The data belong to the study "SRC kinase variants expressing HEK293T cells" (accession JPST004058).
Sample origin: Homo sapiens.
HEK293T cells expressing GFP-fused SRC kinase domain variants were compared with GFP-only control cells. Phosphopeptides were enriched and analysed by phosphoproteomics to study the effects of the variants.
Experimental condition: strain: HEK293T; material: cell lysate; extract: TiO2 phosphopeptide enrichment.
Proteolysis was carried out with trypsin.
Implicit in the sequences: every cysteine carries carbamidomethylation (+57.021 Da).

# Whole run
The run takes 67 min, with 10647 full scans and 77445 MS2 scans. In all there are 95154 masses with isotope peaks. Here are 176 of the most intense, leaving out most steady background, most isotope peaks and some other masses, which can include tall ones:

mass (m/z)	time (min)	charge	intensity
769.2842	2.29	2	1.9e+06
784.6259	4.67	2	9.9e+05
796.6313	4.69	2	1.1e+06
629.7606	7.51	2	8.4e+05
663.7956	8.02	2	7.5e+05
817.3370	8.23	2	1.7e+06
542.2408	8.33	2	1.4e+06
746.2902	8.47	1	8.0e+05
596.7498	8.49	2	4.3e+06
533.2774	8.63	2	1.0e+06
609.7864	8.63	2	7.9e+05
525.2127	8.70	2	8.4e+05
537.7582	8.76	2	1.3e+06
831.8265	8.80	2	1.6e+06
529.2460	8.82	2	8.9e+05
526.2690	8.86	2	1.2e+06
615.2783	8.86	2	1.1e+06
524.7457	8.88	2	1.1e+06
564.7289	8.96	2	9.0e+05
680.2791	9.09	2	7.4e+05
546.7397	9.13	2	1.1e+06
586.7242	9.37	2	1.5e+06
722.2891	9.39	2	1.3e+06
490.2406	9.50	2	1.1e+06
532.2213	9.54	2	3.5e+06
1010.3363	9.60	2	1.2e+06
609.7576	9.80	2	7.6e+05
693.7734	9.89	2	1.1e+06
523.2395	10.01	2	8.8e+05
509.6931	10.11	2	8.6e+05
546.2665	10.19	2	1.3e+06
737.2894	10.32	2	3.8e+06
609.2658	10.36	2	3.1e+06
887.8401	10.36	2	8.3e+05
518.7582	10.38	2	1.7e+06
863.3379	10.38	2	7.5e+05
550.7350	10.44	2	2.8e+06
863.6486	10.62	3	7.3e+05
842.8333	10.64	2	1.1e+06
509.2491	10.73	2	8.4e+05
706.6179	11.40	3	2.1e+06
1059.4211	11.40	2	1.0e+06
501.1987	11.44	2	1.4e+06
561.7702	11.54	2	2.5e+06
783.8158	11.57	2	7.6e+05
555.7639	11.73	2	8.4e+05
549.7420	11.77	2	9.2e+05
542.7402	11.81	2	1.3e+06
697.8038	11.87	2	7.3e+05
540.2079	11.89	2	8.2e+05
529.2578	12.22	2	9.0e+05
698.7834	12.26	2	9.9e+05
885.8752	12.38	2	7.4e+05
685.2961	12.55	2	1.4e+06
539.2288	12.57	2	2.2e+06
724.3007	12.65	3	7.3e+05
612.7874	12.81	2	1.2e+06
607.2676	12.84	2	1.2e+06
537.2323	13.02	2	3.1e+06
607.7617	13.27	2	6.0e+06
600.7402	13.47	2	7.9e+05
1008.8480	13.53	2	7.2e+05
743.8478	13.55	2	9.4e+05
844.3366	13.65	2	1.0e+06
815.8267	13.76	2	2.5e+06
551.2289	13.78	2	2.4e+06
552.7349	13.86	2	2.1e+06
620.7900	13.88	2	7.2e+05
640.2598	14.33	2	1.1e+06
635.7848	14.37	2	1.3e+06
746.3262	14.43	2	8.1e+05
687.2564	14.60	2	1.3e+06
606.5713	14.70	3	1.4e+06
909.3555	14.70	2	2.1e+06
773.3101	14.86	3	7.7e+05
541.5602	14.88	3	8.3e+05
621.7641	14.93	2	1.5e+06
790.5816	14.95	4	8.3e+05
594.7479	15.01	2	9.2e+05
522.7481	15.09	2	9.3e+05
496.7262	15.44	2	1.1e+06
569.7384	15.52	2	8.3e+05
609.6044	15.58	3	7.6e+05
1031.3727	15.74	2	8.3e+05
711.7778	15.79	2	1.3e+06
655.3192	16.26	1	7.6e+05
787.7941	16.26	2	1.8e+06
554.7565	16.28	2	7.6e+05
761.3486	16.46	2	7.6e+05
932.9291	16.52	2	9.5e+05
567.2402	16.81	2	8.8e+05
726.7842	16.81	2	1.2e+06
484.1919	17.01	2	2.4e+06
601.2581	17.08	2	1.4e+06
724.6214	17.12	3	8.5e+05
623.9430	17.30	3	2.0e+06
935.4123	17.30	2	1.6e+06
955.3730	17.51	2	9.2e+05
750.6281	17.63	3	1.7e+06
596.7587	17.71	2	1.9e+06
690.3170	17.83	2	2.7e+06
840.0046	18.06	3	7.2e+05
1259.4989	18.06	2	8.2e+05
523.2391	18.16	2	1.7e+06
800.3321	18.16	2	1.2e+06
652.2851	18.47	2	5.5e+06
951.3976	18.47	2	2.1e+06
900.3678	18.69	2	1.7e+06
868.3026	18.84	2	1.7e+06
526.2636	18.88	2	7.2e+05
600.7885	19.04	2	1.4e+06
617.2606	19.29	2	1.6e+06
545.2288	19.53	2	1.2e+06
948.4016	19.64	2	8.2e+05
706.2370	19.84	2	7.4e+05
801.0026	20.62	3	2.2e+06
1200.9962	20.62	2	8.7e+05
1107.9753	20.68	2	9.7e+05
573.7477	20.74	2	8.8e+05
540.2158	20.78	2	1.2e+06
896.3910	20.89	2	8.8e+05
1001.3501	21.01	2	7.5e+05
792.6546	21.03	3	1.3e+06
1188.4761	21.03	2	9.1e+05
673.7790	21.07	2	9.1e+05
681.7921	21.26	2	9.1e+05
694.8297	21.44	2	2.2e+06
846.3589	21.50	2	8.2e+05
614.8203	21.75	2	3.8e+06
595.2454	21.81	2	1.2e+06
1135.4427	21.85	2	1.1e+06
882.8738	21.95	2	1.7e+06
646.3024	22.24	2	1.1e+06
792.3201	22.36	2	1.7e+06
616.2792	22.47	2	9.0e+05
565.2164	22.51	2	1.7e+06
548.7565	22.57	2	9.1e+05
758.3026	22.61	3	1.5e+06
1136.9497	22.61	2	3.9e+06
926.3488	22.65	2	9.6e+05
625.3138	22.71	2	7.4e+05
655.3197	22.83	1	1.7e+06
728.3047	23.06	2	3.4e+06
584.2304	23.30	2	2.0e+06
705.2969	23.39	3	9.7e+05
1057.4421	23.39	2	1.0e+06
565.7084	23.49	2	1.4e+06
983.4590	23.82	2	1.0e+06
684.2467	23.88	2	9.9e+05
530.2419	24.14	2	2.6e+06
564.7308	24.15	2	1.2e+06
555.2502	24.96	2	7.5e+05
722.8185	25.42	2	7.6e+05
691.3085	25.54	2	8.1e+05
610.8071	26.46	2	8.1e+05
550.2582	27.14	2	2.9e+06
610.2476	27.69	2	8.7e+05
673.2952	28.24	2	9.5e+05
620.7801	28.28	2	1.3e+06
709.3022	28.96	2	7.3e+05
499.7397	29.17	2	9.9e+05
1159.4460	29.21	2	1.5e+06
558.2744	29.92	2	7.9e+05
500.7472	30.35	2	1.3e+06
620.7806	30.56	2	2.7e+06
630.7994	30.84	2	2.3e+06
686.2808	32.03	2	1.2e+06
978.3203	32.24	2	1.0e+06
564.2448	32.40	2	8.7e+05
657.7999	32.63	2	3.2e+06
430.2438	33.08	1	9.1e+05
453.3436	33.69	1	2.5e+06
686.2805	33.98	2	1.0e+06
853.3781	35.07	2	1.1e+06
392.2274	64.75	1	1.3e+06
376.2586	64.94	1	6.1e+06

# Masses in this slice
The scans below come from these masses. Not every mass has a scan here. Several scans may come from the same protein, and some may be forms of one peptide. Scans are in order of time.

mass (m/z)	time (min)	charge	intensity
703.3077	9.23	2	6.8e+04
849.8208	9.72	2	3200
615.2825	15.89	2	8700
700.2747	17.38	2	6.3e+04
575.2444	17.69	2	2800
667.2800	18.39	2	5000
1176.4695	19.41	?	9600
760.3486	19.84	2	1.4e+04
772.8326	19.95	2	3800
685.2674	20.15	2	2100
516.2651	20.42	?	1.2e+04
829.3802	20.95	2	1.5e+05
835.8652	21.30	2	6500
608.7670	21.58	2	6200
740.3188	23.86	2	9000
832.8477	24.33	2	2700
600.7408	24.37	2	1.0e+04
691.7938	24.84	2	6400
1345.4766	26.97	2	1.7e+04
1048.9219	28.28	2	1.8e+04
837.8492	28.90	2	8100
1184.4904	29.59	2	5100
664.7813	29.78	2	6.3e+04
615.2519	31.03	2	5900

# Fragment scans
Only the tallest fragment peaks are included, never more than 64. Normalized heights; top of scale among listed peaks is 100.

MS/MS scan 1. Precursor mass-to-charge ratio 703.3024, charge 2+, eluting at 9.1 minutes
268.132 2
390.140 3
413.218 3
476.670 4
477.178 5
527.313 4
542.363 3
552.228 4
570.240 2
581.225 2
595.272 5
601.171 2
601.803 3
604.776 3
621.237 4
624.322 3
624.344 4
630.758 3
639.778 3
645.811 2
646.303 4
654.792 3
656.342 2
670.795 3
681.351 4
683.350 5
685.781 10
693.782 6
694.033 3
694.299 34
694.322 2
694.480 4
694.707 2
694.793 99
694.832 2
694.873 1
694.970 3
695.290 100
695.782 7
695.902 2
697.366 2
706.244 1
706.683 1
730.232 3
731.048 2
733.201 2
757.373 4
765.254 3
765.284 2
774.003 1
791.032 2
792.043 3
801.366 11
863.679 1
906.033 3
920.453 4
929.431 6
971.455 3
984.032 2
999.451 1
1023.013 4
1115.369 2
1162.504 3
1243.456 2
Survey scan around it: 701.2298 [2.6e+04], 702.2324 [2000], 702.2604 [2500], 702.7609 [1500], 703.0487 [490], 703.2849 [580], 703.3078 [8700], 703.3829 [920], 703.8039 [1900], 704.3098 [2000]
Match: QRQEVCQSY(ph)K [high]
Source protein: Annexin A6 (ANXA6, P08133)
Marked peaks:
694.793 precursor-NH3++
694.299 precursor-H2O++
801.366 b6+
929.431 b7+
477.178 y3+
621.237 b9-H2O++
413.218 b3+
630.758 y9-NH3++
765.254 y5+
624.322 b5-NH3+
390.140 y2+
999.451 b8-NH3+

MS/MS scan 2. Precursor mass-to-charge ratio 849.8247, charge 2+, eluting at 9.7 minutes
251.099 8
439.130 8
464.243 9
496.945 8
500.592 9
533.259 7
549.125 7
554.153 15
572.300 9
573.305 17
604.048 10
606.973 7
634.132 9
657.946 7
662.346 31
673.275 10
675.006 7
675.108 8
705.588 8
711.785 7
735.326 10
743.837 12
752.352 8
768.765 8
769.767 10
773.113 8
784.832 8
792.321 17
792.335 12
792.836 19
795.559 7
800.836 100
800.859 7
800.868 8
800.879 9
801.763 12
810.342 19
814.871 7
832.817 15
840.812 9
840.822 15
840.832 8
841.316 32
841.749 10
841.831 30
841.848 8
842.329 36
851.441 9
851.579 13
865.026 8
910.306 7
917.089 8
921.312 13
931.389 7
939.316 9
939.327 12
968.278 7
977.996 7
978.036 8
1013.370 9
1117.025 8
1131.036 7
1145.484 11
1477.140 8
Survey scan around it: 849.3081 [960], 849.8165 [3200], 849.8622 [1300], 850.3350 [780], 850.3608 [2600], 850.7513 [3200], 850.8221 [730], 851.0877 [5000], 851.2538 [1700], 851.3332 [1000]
Match: RDS(ph)DAGSST(ph)PTTSTR [low]; RDS(ph)DAGSS(ph)TPTTSTR [very low]; RDS(ph)DAGS(ph)STPTTSTR [very low]
The fragments leave the site open.
Source protein: SWI/SNF-related matrix-associated actin-dependent regulator of chromatin subfamily A member 4 (SMARCA4, P51532)
Marked peaks (best match):
800.836 precursor-H3PO4++
841.316 precursor-NH3++
662.346 y6+
554.153 b4+
1145.484 y11+
939.316 b9-H3PO4+
464.243 y4+
840.812 precursor-H2O++
439.130 b3+

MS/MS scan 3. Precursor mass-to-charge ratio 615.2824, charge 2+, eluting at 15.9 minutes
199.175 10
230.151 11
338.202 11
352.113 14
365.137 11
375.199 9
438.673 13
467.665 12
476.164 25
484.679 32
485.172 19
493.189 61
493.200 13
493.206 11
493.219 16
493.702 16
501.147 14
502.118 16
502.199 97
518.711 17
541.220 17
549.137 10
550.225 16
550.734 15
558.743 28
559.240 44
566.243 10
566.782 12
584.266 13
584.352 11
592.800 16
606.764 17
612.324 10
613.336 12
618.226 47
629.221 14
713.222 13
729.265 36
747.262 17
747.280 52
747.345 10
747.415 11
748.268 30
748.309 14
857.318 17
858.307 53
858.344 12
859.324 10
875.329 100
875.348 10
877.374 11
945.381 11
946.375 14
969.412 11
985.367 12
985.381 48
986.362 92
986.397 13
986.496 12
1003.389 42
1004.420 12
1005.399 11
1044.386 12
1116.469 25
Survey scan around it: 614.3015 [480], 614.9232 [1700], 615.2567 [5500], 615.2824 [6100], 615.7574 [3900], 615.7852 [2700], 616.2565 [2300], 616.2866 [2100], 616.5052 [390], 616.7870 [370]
Match: IIQQEY(ph)EAR [very high]
Source protein: TBC1 domain family member 12 (TBC1D12, O60347)
Marked peaks:
875.329 y6+
502.199 y7++
986.362 y7-NH3+
493.189 y7-H2O++
858.307 y6-NH3+
985.381 y7-H2O+
618.226 y4+
1003.389 y7+
729.265 y5-H2O+
558.743 y8++
1116.469 y8+
857.318 y6-H2O+
747.262 y5+
606.764 precursor-NH3++
550.225 y8-NH3++
338.202 b3-NH3+
365.137 y5-H2O++
612.324 b5+
375.199 y3+

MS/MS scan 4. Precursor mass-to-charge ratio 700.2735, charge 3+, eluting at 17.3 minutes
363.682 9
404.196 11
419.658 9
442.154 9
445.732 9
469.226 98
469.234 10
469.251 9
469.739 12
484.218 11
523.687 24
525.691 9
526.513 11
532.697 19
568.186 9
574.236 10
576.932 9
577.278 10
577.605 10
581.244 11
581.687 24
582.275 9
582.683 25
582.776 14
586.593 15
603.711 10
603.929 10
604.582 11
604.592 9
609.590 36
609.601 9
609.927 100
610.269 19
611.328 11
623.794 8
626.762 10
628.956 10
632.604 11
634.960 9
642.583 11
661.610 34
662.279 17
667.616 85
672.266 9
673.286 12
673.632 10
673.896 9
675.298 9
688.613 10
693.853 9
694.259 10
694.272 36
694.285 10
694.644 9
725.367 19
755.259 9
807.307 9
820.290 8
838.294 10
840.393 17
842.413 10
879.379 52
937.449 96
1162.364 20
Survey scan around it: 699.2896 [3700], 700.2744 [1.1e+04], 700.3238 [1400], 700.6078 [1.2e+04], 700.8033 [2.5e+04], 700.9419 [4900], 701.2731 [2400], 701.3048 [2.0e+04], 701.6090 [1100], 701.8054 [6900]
Match: SSS(ph)PCRT(ph)PEPDNDAHLR [low]; S(ph)SSPCRT(ph)PEPDNDAHLR [very low]; SS(ph)SPCRT(ph)PEPDNDAHLR [very low]
The fragments leave the site open.
Source protein: Ubiquitin carboxyl-terminal hydrolase 20 (USP20, Q9Y2K6)
Marked peaks (best match):
469.226 y8++
937.449 y8+
667.616 precursor-H3PO4+++
879.379 y14++
694.272 precursor-H2O+++
581.687 b9++
1162.364 b9+
725.367 y6+
532.697 b9-H3PO4++
840.393 y7+
611.328 y5+
838.294 b7-H3PO4+
582.275 y10++
755.259 b6+
442.154 internal PDND
623.794 y11-H3PO4++

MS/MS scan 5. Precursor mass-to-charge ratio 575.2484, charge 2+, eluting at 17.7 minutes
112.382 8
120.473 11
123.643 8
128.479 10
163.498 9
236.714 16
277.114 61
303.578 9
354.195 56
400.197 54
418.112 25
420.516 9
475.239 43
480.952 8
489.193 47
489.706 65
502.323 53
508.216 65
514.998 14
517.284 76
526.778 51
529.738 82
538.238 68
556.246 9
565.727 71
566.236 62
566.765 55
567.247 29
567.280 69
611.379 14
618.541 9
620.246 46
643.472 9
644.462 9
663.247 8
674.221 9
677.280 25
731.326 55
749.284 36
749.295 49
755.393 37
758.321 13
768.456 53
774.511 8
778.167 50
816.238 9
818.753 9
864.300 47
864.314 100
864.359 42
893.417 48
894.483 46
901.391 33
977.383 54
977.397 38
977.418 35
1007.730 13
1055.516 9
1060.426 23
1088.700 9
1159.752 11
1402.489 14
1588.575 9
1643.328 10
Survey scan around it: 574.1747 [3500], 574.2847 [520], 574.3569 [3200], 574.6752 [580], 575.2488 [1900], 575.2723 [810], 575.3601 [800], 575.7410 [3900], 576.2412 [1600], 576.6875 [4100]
Match: ATLDEY(ph)TTR [very high]
Source protein: Nuclear respiratory factor 1 (NRF1, Q16656)
Marked peaks:
864.314 y6+
566.236 precursor-H2O++
489.193 y7++
620.246 y4+
977.397 y7+
749.284 y5+
1060.426 y8-H2O+

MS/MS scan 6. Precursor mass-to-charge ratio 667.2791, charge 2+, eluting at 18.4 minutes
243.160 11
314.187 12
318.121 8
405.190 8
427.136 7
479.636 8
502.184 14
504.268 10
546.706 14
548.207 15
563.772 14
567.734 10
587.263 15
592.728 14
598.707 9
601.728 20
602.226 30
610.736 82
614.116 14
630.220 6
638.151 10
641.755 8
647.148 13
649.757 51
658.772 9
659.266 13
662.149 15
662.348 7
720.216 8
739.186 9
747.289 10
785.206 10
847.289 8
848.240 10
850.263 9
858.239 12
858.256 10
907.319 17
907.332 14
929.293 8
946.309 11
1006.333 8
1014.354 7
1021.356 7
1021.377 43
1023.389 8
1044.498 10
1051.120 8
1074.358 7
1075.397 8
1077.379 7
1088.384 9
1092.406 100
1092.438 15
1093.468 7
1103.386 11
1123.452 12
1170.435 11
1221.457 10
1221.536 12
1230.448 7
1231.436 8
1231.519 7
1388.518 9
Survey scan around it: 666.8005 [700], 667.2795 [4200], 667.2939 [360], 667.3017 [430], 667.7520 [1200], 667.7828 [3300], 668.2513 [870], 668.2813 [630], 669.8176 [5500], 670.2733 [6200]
Match: LQANCY(ph)EEVK [very high]
Source protein: Cofilin-1 (CFL1, P23528)
Marked peaks:
1092.406 y8+
610.736 y9++
1021.377 y7+
602.226 y9-NH3++
601.728 y9-H2O++
587.263 b5+
907.332 y6+
546.706 y8++
502.184 y7-H2O++
1170.435 b9-NH3+
747.289 y5+
504.268 y4+
658.772 precursor-NH3++
1088.384 b8+
1075.397 y8-NH3+

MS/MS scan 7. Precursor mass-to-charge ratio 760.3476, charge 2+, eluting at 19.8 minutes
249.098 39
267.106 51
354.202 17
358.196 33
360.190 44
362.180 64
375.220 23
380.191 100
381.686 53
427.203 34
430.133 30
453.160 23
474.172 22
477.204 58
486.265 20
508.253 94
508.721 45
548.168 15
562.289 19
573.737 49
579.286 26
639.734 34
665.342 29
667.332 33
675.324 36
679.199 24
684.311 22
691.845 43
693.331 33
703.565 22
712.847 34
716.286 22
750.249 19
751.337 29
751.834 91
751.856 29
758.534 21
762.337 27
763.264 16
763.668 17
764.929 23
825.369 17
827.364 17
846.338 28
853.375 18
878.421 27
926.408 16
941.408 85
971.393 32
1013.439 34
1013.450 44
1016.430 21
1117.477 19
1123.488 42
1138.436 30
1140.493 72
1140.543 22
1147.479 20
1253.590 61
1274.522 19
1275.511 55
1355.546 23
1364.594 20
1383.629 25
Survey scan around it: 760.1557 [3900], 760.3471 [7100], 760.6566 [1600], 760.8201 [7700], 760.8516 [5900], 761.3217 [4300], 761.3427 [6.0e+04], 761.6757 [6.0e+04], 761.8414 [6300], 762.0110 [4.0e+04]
Match: HELQANCYEEVK [very high]
Source protein: Cofilin-1 (CFL1, P23528)
Marked peaks:
380.191 b3+
508.253 b4+
751.834 precursor-NH3++
941.408 y7+
1140.493 y9+
362.180 b3-H2O+
1253.590 y10+
267.106 b2+
508.721 b8++
1123.488 y9-NH3+
249.098 b2-H2O+
675.324 b6-H2O+
358.196 y3-NH3+
667.332 y5+
693.331 b6+
665.342 a6+
751.337 precursor-H2O++
579.286 b5+
1355.546 b11-H2O+
375.220 y3+
1016.430 b8+
486.265 y4-H2O+
1364.594 y11-H2O+
1274.522 b10+
853.375 b7+
827.364 y6+
825.369 a7+

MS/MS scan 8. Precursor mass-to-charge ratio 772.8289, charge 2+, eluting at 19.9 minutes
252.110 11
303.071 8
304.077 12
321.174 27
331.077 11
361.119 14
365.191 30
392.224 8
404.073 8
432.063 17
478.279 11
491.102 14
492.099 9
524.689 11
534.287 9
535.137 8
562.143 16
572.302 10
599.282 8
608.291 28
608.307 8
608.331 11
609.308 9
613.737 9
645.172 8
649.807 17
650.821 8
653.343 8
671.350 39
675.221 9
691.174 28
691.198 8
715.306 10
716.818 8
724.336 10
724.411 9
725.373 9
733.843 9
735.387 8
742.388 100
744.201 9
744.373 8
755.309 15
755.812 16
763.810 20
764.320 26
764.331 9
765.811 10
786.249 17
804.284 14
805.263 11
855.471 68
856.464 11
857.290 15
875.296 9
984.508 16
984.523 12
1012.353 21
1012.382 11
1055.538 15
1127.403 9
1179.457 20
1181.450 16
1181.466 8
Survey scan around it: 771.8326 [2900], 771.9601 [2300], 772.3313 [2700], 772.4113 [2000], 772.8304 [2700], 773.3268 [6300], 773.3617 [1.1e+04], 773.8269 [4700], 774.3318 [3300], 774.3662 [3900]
Match: NHLLES(ph)EDSYTR isolated at M+1 [very low]; NHLLESEDSY(ph)TR isolated at M+1 [very low]; NHLLESEDS(ph)YTR isolated at M+1 [very low]
The fragments leave the site open.
Source protein: Thyroid receptor-interacting protein 11 (TRIP11, Q15643), if the peptide is right
Marked peaks (best match):
365.191 b3+
763.810 precursor-NH3++
1179.457 y9+
478.279 b4+
252.110 b2+
524.689 y8-H2O++
715.306 y11++

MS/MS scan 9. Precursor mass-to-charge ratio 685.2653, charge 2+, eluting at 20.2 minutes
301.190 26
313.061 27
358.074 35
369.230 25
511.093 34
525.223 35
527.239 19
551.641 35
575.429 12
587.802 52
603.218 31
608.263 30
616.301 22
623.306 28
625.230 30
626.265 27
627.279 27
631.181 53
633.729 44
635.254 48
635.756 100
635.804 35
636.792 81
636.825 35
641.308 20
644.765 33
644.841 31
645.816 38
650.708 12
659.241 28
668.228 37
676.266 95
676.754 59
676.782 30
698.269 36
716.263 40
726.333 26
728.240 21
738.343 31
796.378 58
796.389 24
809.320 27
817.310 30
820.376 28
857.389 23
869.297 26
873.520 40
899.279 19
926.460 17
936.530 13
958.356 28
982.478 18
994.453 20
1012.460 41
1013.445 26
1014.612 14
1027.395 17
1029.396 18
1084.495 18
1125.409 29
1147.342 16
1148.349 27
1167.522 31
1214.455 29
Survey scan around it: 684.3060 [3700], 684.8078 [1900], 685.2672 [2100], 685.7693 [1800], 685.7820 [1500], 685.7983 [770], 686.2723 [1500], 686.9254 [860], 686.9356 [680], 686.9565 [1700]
Match: NY(ph)SEGLTMHTH [very high]
Source protein: Protein transport protein Sec31A (SEC31A, O94979)
Marked peaks:
676.266 precursor-H2O++
676.754 precursor-NH3++
796.378 y7+
631.181 b5+
1012.460 y9+
358.074 b2+
525.223 y4+
608.263 y5-H2O+
1214.455 b10+
958.356 b8-H2O+
626.265 y5+
994.453 y9-H2O+

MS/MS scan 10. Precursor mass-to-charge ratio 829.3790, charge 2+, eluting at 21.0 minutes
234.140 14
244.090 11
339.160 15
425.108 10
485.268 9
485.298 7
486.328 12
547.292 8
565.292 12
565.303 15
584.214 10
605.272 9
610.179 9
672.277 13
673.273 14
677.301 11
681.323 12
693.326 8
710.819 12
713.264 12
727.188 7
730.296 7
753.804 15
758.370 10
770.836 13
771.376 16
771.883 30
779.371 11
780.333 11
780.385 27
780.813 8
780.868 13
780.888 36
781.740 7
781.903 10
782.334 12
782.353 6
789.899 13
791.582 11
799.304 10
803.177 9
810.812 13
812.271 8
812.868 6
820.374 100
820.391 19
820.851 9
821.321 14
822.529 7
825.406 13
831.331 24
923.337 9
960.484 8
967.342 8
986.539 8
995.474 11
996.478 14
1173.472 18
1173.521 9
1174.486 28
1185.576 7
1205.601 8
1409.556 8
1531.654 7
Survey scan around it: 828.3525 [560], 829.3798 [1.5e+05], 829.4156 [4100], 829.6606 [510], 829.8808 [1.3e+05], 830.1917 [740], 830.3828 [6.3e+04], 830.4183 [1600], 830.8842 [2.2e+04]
Match: ENIKPNETS(ph)PSFSK [moderate]; ENIKPNET(ph)SPSFSK [very low]
The fragments leave the site open.
Source protein: Ataxin-2 (ATXN2, Q99700)
Marked peaks (best match):
820.374 precursor-H2O++
780.888 precursor-H3PO4++ 13C
780.385 precursor-H3PO4++
1173.472 y10+
339.160 b3-H2O+
565.303 y5+
234.140 y2+
825.406 b7+
995.474 b9-H3PO4+
244.090 b2+
820.851 precursor-NH3++
485.268 b4+
547.292 y5-H2O+

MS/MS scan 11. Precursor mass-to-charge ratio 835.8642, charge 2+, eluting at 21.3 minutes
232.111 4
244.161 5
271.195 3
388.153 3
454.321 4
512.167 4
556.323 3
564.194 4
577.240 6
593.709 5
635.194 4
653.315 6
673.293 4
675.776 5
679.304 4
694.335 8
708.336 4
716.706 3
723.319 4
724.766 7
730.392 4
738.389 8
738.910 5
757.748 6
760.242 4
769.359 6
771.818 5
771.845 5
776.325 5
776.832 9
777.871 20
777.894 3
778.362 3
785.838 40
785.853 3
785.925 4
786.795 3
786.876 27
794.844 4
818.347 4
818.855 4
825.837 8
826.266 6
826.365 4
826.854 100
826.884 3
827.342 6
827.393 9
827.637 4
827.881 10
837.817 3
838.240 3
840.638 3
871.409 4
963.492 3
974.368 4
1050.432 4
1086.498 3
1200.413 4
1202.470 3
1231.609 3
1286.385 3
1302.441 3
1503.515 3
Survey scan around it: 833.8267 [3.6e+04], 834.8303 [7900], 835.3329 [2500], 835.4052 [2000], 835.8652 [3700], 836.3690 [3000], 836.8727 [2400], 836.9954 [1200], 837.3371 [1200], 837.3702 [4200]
Match: EPVANS(ph)RESS(ph)PLPK [low]; EPVANSRES(ph)S(ph)PLPK [very low]
The fragments leave the site open.
Source protein: Zinc finger protein 532 (ZNF532, Q9HCE3)
Marked peaks (best match):
826.854 precursor-H2O++
786.876 precursor-H3PO4++
827.342 precursor-NH3++
244.161 y2+
708.336 y6+
1200.413 b10-NH3+
673.293 y11++
1050.432 b9+

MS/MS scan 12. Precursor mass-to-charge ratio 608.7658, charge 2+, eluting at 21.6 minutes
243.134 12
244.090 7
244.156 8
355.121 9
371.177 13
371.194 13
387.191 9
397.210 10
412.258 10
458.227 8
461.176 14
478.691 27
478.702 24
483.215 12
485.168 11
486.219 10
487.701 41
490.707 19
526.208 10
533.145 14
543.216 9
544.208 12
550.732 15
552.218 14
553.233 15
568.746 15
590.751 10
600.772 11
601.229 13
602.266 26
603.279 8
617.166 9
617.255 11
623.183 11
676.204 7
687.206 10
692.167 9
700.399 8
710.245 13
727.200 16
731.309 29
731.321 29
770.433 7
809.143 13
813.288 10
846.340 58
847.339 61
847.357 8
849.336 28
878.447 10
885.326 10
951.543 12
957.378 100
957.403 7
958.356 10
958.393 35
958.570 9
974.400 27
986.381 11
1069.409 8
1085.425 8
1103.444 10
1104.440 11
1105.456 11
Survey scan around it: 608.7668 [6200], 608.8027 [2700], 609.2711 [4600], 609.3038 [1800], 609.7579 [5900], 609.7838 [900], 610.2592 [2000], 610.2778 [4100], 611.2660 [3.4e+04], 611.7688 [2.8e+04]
Match: LEQDEY(ph)ALR [very high]
Source protein: Trifunctional enzyme subunit beta, mitochondrial (HADHB, P55084)
Marked peaks:
957.378 y7-NH3+
847.339 y6+ 13C
846.340 y6+
487.701 y7++
731.309 y5+
974.400 y7+
602.266 y4+
478.702 y7-H2O++
552.218 y8++
371.194 b3+
243.134 b2+
1104.440 y8+ 13C
486.219 b4+
1103.444 y8+
543.216 y8-H2O++
1085.425 y8-H2O+
458.227 a4+

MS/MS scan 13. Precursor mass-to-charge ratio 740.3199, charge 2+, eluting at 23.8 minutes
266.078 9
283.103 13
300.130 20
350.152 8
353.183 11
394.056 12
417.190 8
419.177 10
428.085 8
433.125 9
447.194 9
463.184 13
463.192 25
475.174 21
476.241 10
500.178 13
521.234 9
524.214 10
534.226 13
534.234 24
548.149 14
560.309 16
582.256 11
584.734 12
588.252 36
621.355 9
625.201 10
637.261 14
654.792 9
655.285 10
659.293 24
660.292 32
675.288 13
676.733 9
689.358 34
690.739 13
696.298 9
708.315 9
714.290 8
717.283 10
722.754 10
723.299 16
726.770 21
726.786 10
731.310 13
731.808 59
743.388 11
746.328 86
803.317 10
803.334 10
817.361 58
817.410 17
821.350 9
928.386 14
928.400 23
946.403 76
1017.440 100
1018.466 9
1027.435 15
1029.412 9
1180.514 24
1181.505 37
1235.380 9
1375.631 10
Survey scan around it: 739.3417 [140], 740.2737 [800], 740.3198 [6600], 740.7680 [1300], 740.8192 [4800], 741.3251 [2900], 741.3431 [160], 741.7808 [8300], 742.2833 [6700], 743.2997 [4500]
Match: NGQYAEASALY(ph)GR [very high]
Source protein: Mitochondrial import receptor subunit TOM34 (TOMM34, Q15785)
Marked peaks:
1017.440 y9+
746.328 y6+
946.403 y8+
731.808 precursor-NH3++
817.361 y7+
588.252 y4+
463.192 b4+
534.234 b5+
1180.514 y10+
659.293 y5+
475.174 y3+
300.130 b3+
928.386 y8-H2O+
283.103 b3-NH3+
731.310 precursor-H2O++
717.283 b7-NH3+
803.334 b8-H2O+
654.792 y11++
821.350 b8+

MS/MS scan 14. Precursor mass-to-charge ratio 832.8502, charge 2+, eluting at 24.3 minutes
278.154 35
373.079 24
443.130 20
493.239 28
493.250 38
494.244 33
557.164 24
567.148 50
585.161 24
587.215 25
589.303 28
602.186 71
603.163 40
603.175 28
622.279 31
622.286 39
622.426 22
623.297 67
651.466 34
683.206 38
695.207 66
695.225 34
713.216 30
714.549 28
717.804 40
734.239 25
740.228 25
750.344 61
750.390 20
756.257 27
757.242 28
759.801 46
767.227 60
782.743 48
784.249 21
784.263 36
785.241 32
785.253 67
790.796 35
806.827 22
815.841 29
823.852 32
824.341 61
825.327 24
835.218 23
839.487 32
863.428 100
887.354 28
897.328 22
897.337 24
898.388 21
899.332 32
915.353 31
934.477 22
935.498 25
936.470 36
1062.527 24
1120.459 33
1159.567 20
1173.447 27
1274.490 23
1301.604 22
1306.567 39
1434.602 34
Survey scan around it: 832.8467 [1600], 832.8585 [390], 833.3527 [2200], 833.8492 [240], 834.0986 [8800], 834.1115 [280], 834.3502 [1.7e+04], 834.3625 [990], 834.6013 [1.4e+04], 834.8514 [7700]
Match: ETEY(ph)QALQETNMK [very high]
Source protein: Thyroid receptor-interacting protein 11 (TRIP11, Q15643)
Marked peaks:
863.428 y7+
602.186 internal TEY(ph)Q
824.341 precursor-NH3++
750.344 y6+
759.801 y12-NH3++
717.804 y11++
622.286 y5+
278.154 y2+
1434.602 y11+
785.241 b6-NH3+
823.852 precursor-H2O++
915.353 b7+
713.216 b5-H2O+
603.175 b4+
887.354 a7+
493.239 y4+
585.161 b4-H2O+
1062.527 y9+
897.337 b7-H2O+
934.477 y8+
784.249 b6-H2O+

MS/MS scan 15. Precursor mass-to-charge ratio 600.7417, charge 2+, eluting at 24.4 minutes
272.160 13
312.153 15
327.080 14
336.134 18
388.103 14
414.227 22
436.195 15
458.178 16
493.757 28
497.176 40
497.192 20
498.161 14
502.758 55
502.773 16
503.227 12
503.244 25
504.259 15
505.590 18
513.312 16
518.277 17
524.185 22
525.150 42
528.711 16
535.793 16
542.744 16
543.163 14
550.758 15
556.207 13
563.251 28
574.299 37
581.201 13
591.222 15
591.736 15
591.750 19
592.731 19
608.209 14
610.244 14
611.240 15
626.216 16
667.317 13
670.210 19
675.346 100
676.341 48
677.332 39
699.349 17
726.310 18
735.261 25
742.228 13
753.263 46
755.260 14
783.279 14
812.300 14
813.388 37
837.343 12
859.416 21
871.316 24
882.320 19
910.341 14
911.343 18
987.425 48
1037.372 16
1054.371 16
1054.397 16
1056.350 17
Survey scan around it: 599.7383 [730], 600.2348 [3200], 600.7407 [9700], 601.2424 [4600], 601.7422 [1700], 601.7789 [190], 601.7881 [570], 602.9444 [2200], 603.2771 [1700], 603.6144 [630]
Match: GSY(ph)HLDWDK [very high]
Source protein: Transforming acidic coiled-coil-containing protein 3 (TACC3, Q9Y6A5)
Marked peaks:
676.341 y5+
753.263 b6+
525.150 b4+
813.388 y6+
563.251 y4+
735.261 b6-H2O+
528.711 y7++
1054.371 b8+
591.736 precursor-H2O++

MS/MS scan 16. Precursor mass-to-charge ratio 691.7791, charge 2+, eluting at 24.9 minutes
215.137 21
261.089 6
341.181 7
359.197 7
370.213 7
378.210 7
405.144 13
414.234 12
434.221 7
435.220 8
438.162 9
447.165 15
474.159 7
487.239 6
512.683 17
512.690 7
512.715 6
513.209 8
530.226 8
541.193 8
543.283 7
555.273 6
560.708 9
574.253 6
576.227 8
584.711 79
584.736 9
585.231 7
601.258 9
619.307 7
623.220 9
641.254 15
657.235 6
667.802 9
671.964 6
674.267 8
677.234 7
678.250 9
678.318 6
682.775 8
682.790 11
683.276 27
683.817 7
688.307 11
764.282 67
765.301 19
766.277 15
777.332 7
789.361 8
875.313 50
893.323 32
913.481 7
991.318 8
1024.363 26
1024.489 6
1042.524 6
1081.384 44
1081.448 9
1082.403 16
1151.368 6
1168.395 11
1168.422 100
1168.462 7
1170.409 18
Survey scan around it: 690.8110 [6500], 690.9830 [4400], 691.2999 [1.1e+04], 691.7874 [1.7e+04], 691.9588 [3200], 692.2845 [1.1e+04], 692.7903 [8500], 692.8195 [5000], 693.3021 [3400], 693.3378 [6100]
Match: TLSGMESY(ph)CVR [very high]
Source protein: T-complex protein 1 subunit delta (CCT4, P50991)
Marked peaks:
1168.422 y9+
584.711 y9++
764.282 y5+
875.313 y6-H2O+
1081.384 y8+
893.323 y6+
683.276 precursor-NH3++
1024.363 y7+
215.137 b2+
512.683 y7++
447.165 y6++
641.254 y10++
405.144 internal SGME
688.307 b7-H2O+
438.162 y6-H2O++
601.258 b6-H2O+
541.193 y8++
682.775 precursor-H2O++
341.181 b4-H2O+
359.197 b4+
434.221 y3+
677.234 y4+
261.089 internal ME
1151.368 y9-NH3+

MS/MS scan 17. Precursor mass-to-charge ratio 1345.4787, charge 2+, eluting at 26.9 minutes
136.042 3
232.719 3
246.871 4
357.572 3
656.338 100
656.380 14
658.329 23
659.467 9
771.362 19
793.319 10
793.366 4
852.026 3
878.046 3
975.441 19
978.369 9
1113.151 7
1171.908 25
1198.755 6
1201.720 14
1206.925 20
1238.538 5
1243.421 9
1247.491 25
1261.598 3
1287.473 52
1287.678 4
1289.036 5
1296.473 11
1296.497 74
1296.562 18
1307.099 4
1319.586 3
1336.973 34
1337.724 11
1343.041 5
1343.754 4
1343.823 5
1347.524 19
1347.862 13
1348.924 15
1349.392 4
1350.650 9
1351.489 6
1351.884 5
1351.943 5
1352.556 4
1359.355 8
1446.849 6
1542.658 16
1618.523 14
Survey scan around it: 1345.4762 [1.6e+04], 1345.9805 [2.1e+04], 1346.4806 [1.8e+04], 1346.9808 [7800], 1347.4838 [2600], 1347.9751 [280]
Match: NYAGEEEEEGSGS(ph)S(ph)EGFDPPATDR [very low]; NY(ph)AGEEEEEGSGSS(ph)EGFDPPATDR [very low]; NYAGEEEEEGS(ph)GSS(ph)EGFDPPATDR [very low]; NY(ph)AGEEEEEGSGS(ph)SEGFDPPATDR [very low]
The fragments leave the site open.
Source protein: Y-box-binding protein 3 (YBX3, P16989), if the peptide is right
Marked peaks (best match):
656.338 y6+
1296.497 precursor-H3PO4++
1336.973 precursor-NH3++
1206.925 y22++
771.362 y7+
975.441 y9+

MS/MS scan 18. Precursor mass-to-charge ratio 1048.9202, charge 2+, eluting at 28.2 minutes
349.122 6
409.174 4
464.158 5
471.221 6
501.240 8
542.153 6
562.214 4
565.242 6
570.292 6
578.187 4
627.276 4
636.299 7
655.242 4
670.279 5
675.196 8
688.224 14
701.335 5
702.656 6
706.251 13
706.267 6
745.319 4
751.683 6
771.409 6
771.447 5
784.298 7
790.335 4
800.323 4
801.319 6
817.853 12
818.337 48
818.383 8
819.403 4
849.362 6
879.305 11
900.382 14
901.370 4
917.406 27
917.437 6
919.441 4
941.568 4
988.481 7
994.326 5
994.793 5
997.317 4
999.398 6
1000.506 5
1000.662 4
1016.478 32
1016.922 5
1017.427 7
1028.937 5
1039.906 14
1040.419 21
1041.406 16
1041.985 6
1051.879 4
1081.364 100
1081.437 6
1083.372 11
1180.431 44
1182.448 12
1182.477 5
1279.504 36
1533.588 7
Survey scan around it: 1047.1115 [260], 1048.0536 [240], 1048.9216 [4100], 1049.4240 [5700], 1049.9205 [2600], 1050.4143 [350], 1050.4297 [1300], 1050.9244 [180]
Match: TDMDNQIVVSDY(ph)AQM(ox)DR [high]
Source protein: T-complex protein 1 subunit delta (CCT4, P50991)
Marked peaks:
1081.364 y8+
818.337 b7+
1180.431 y9+
1279.504 y10+
1016.478 b9+
917.406 b8+
1040.419 precursor-NH3++
900.382 b8-NH3+
688.224 b6-NH3+
1039.906 precursor-H2O++
817.853 y13++
879.305 y6+
501.240 y4-CH4SO+
988.481 a9+
1017.427 precursor-CH4SO++ 13C
565.242 y4+
471.221 internal DNQI
801.319 b7-NH3+
994.326 y7+
1016.922 precursor-CH4SO++
800.323 b7-H2O+

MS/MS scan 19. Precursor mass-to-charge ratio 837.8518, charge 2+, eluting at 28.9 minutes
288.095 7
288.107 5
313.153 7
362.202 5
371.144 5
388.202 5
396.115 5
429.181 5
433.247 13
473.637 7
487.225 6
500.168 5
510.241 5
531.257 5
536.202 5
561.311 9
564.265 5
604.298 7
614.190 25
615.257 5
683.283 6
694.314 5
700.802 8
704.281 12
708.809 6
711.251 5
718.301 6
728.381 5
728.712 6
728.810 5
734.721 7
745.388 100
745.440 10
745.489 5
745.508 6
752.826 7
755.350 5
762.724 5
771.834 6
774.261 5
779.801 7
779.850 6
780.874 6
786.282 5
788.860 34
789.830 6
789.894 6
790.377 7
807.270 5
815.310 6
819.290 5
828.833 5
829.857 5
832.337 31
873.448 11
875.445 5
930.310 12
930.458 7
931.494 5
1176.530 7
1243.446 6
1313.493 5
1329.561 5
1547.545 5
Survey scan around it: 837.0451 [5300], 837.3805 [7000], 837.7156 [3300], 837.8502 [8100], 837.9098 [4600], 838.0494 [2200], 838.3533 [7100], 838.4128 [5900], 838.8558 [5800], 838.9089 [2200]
Match: SMS(ph)LDMGQPSQANTK [moderate]; S(ph)MSLDMGQPSQANTK [very low]
The fragments leave the site open.
Source protein: Neurofibromin (NF1, P21359)
Marked peaks (best match):
745.388 y7+
788.860 precursor-H3PO4++
832.337 b8-H3PO4+
614.190 b5+
433.247 y4+
930.310 b8+
704.281 b7-H3PO4+
873.448 y8+
930.458 y9+
313.153 internal QPS
1176.530 y11+
362.202 y3+
288.107 b3-H3PO4+
1329.561 b13-H3PO4+
1313.493 b12+
531.257 y10++
728.810 y13++
828.833 precursor-H2O++
396.115 internal S(ph)LD

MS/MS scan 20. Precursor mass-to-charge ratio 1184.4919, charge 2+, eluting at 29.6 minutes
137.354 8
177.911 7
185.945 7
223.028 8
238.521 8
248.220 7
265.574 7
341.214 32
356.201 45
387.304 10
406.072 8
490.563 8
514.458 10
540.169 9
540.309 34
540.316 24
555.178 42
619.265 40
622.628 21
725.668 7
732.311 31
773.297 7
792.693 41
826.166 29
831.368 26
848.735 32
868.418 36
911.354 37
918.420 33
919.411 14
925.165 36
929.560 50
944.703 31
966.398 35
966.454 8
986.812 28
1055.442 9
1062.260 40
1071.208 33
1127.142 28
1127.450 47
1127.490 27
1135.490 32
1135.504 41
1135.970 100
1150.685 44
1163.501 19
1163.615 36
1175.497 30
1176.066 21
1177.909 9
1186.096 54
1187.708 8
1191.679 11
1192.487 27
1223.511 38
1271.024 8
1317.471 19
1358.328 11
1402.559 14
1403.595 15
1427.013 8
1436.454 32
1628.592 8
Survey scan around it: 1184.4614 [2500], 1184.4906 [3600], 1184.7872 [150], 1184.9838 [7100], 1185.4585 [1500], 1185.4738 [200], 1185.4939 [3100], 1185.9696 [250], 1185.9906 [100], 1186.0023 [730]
Match: VLQAQGSS(ph)DPEEESVLYS(ph)NR [very low]; VLQAQGS(ph)SDPEEESVLY(ph)SNR [very low]; VLQAQGS(ph)SDPEEESVLYS(ph)NR [very low]; VLQAQGSS(ph)DPEEESVLY(ph)SNR [very low]
The fragments leave the site open.
Source protein: Mitochondrial import receptor subunit TOM34 (TOMM34, Q15785)
Marked peaks (best match):
1135.504 precursor-H3PO4++
868.418 b9-H3PO4+
966.398 b9+
918.420 y7+
341.214 b3+
732.311 y5+
1175.497 precursor-H2O++
1192.487 b11+
831.368 y6+
540.316 b5+

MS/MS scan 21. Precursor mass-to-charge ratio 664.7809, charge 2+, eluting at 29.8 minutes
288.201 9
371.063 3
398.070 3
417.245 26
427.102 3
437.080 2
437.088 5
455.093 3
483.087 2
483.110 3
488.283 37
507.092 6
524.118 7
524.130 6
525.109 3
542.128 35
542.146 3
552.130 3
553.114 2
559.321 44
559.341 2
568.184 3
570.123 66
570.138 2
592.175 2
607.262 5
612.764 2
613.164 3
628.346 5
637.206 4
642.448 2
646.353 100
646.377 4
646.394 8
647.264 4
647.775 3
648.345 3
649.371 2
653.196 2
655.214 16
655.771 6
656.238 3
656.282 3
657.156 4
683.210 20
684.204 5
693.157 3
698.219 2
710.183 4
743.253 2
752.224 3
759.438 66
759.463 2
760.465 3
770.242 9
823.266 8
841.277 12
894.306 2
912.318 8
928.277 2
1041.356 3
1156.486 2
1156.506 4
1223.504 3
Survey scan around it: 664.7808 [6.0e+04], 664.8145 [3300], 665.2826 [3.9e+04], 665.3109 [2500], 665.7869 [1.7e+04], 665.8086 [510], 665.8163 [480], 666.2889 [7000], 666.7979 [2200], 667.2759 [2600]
Match: unidentified

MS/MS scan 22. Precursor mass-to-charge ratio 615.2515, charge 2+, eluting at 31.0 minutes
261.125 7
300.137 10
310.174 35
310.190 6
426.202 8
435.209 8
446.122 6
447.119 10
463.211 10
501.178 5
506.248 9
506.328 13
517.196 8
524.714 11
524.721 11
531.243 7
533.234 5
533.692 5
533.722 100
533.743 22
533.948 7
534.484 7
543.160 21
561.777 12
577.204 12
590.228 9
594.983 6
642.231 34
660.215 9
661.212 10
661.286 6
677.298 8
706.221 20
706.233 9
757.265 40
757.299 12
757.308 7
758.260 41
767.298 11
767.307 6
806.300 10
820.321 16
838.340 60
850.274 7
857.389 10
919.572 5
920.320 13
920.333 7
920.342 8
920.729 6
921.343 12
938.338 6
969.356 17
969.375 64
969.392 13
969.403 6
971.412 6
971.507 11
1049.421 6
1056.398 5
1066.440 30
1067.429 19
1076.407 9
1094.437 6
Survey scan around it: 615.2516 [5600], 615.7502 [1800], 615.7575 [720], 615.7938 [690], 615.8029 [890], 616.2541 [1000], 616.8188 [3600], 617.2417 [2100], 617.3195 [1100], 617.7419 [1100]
Match: YPMAY(ph)VDYK [very high]
Source protein: Mitochondrial import receptor subunit TOM34 (TOMM34, Q15785)
Marked peaks:
533.722 y8++
969.375 y7+
838.340 y6+
757.265 internal PMAY(ph)VD
310.174 y2+
1066.440 y8+
820.321 y6-H2O+
920.320 b7+
767.298 y5+
524.714 y8-H2O++
300.137 internal PMA
706.233 b5+
261.125 b2+
1049.421 y8-NH3+

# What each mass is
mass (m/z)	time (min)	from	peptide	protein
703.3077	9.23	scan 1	QRQEVCQSY(ph)K	ANXA6
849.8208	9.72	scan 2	RDS(ph)DAGSST(ph)PTTSTR (site uncertain)	SMARCA4
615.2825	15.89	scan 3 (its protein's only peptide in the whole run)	IIQQEY(ph)EAR	TBC1D12 (rests on one peptide)
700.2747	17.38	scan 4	SSS(ph)PCRT(ph)PEPDNDAHLR (site uncertain)	USP20
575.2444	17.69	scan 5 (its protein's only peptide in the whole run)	ATLDEY(ph)TTR	NRF1 (rests on one peptide)
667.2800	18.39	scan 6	LQANCY(ph)EEVK	CFL1
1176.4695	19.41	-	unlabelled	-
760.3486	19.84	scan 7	HELQANCYEEVK	CFL1
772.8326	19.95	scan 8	NHLLES(ph)EDSYTR isolated at M+1 (only a guess)	TRIP11, if the peptide is right
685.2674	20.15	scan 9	NY(ph)SEGLTMHTH	SEC31A
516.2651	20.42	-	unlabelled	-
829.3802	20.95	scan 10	ENIKPNETS(ph)PSFSK (site uncertain)	ATXN2
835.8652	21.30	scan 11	EPVANS(ph)RESS(ph)PLPK (site uncertain)	ZNF532
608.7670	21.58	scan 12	LEQDEY(ph)ALR	HADHB
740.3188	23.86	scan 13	NGQYAEASALY(ph)GR	TOMM34
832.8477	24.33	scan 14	ETEY(ph)QALQETNMK	TRIP11
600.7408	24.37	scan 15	GSY(ph)HLDWDK	TACC3
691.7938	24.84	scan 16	TLSGMESY(ph)CVR	CCT4
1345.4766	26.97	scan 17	NYAGEEEEEGSGS(ph)S(ph)EGFDPPATDR (only a guess)	YBX3, if the peptide is right
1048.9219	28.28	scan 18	TDMDNQIVVSDY(ph)AQM(ox)DR	CCT4
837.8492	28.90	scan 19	SMS(ph)LDMGQPSQANTK (site uncertain)	NF1
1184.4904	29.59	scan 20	VLQAQGSS(ph)DPEEESVLYS(ph)NR (site uncertain)	TOMM34
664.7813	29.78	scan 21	unlabelled	-
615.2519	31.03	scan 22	YPMAY(ph)VDYK	TOMM34

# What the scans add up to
- Scans 6 and 7: 2 peptides of Cofilin-1 (CFL1, P23528). These scans cover residues 133-144 of its 166 residues.
- Scans 13, 20 and 22: 3 peptides of Mitochondrial import receptor subunit TOM34 (TOMM34, Q15785). These scans cover residues 22-34, 38-57 and 101-109 of its 309 residues.
- Scans 16 and 18: 2 peptides of T-complex protein 1 subunit delta (CCT4, P50991). These scans cover residues 258-274 and 442-452 of its 539 residues.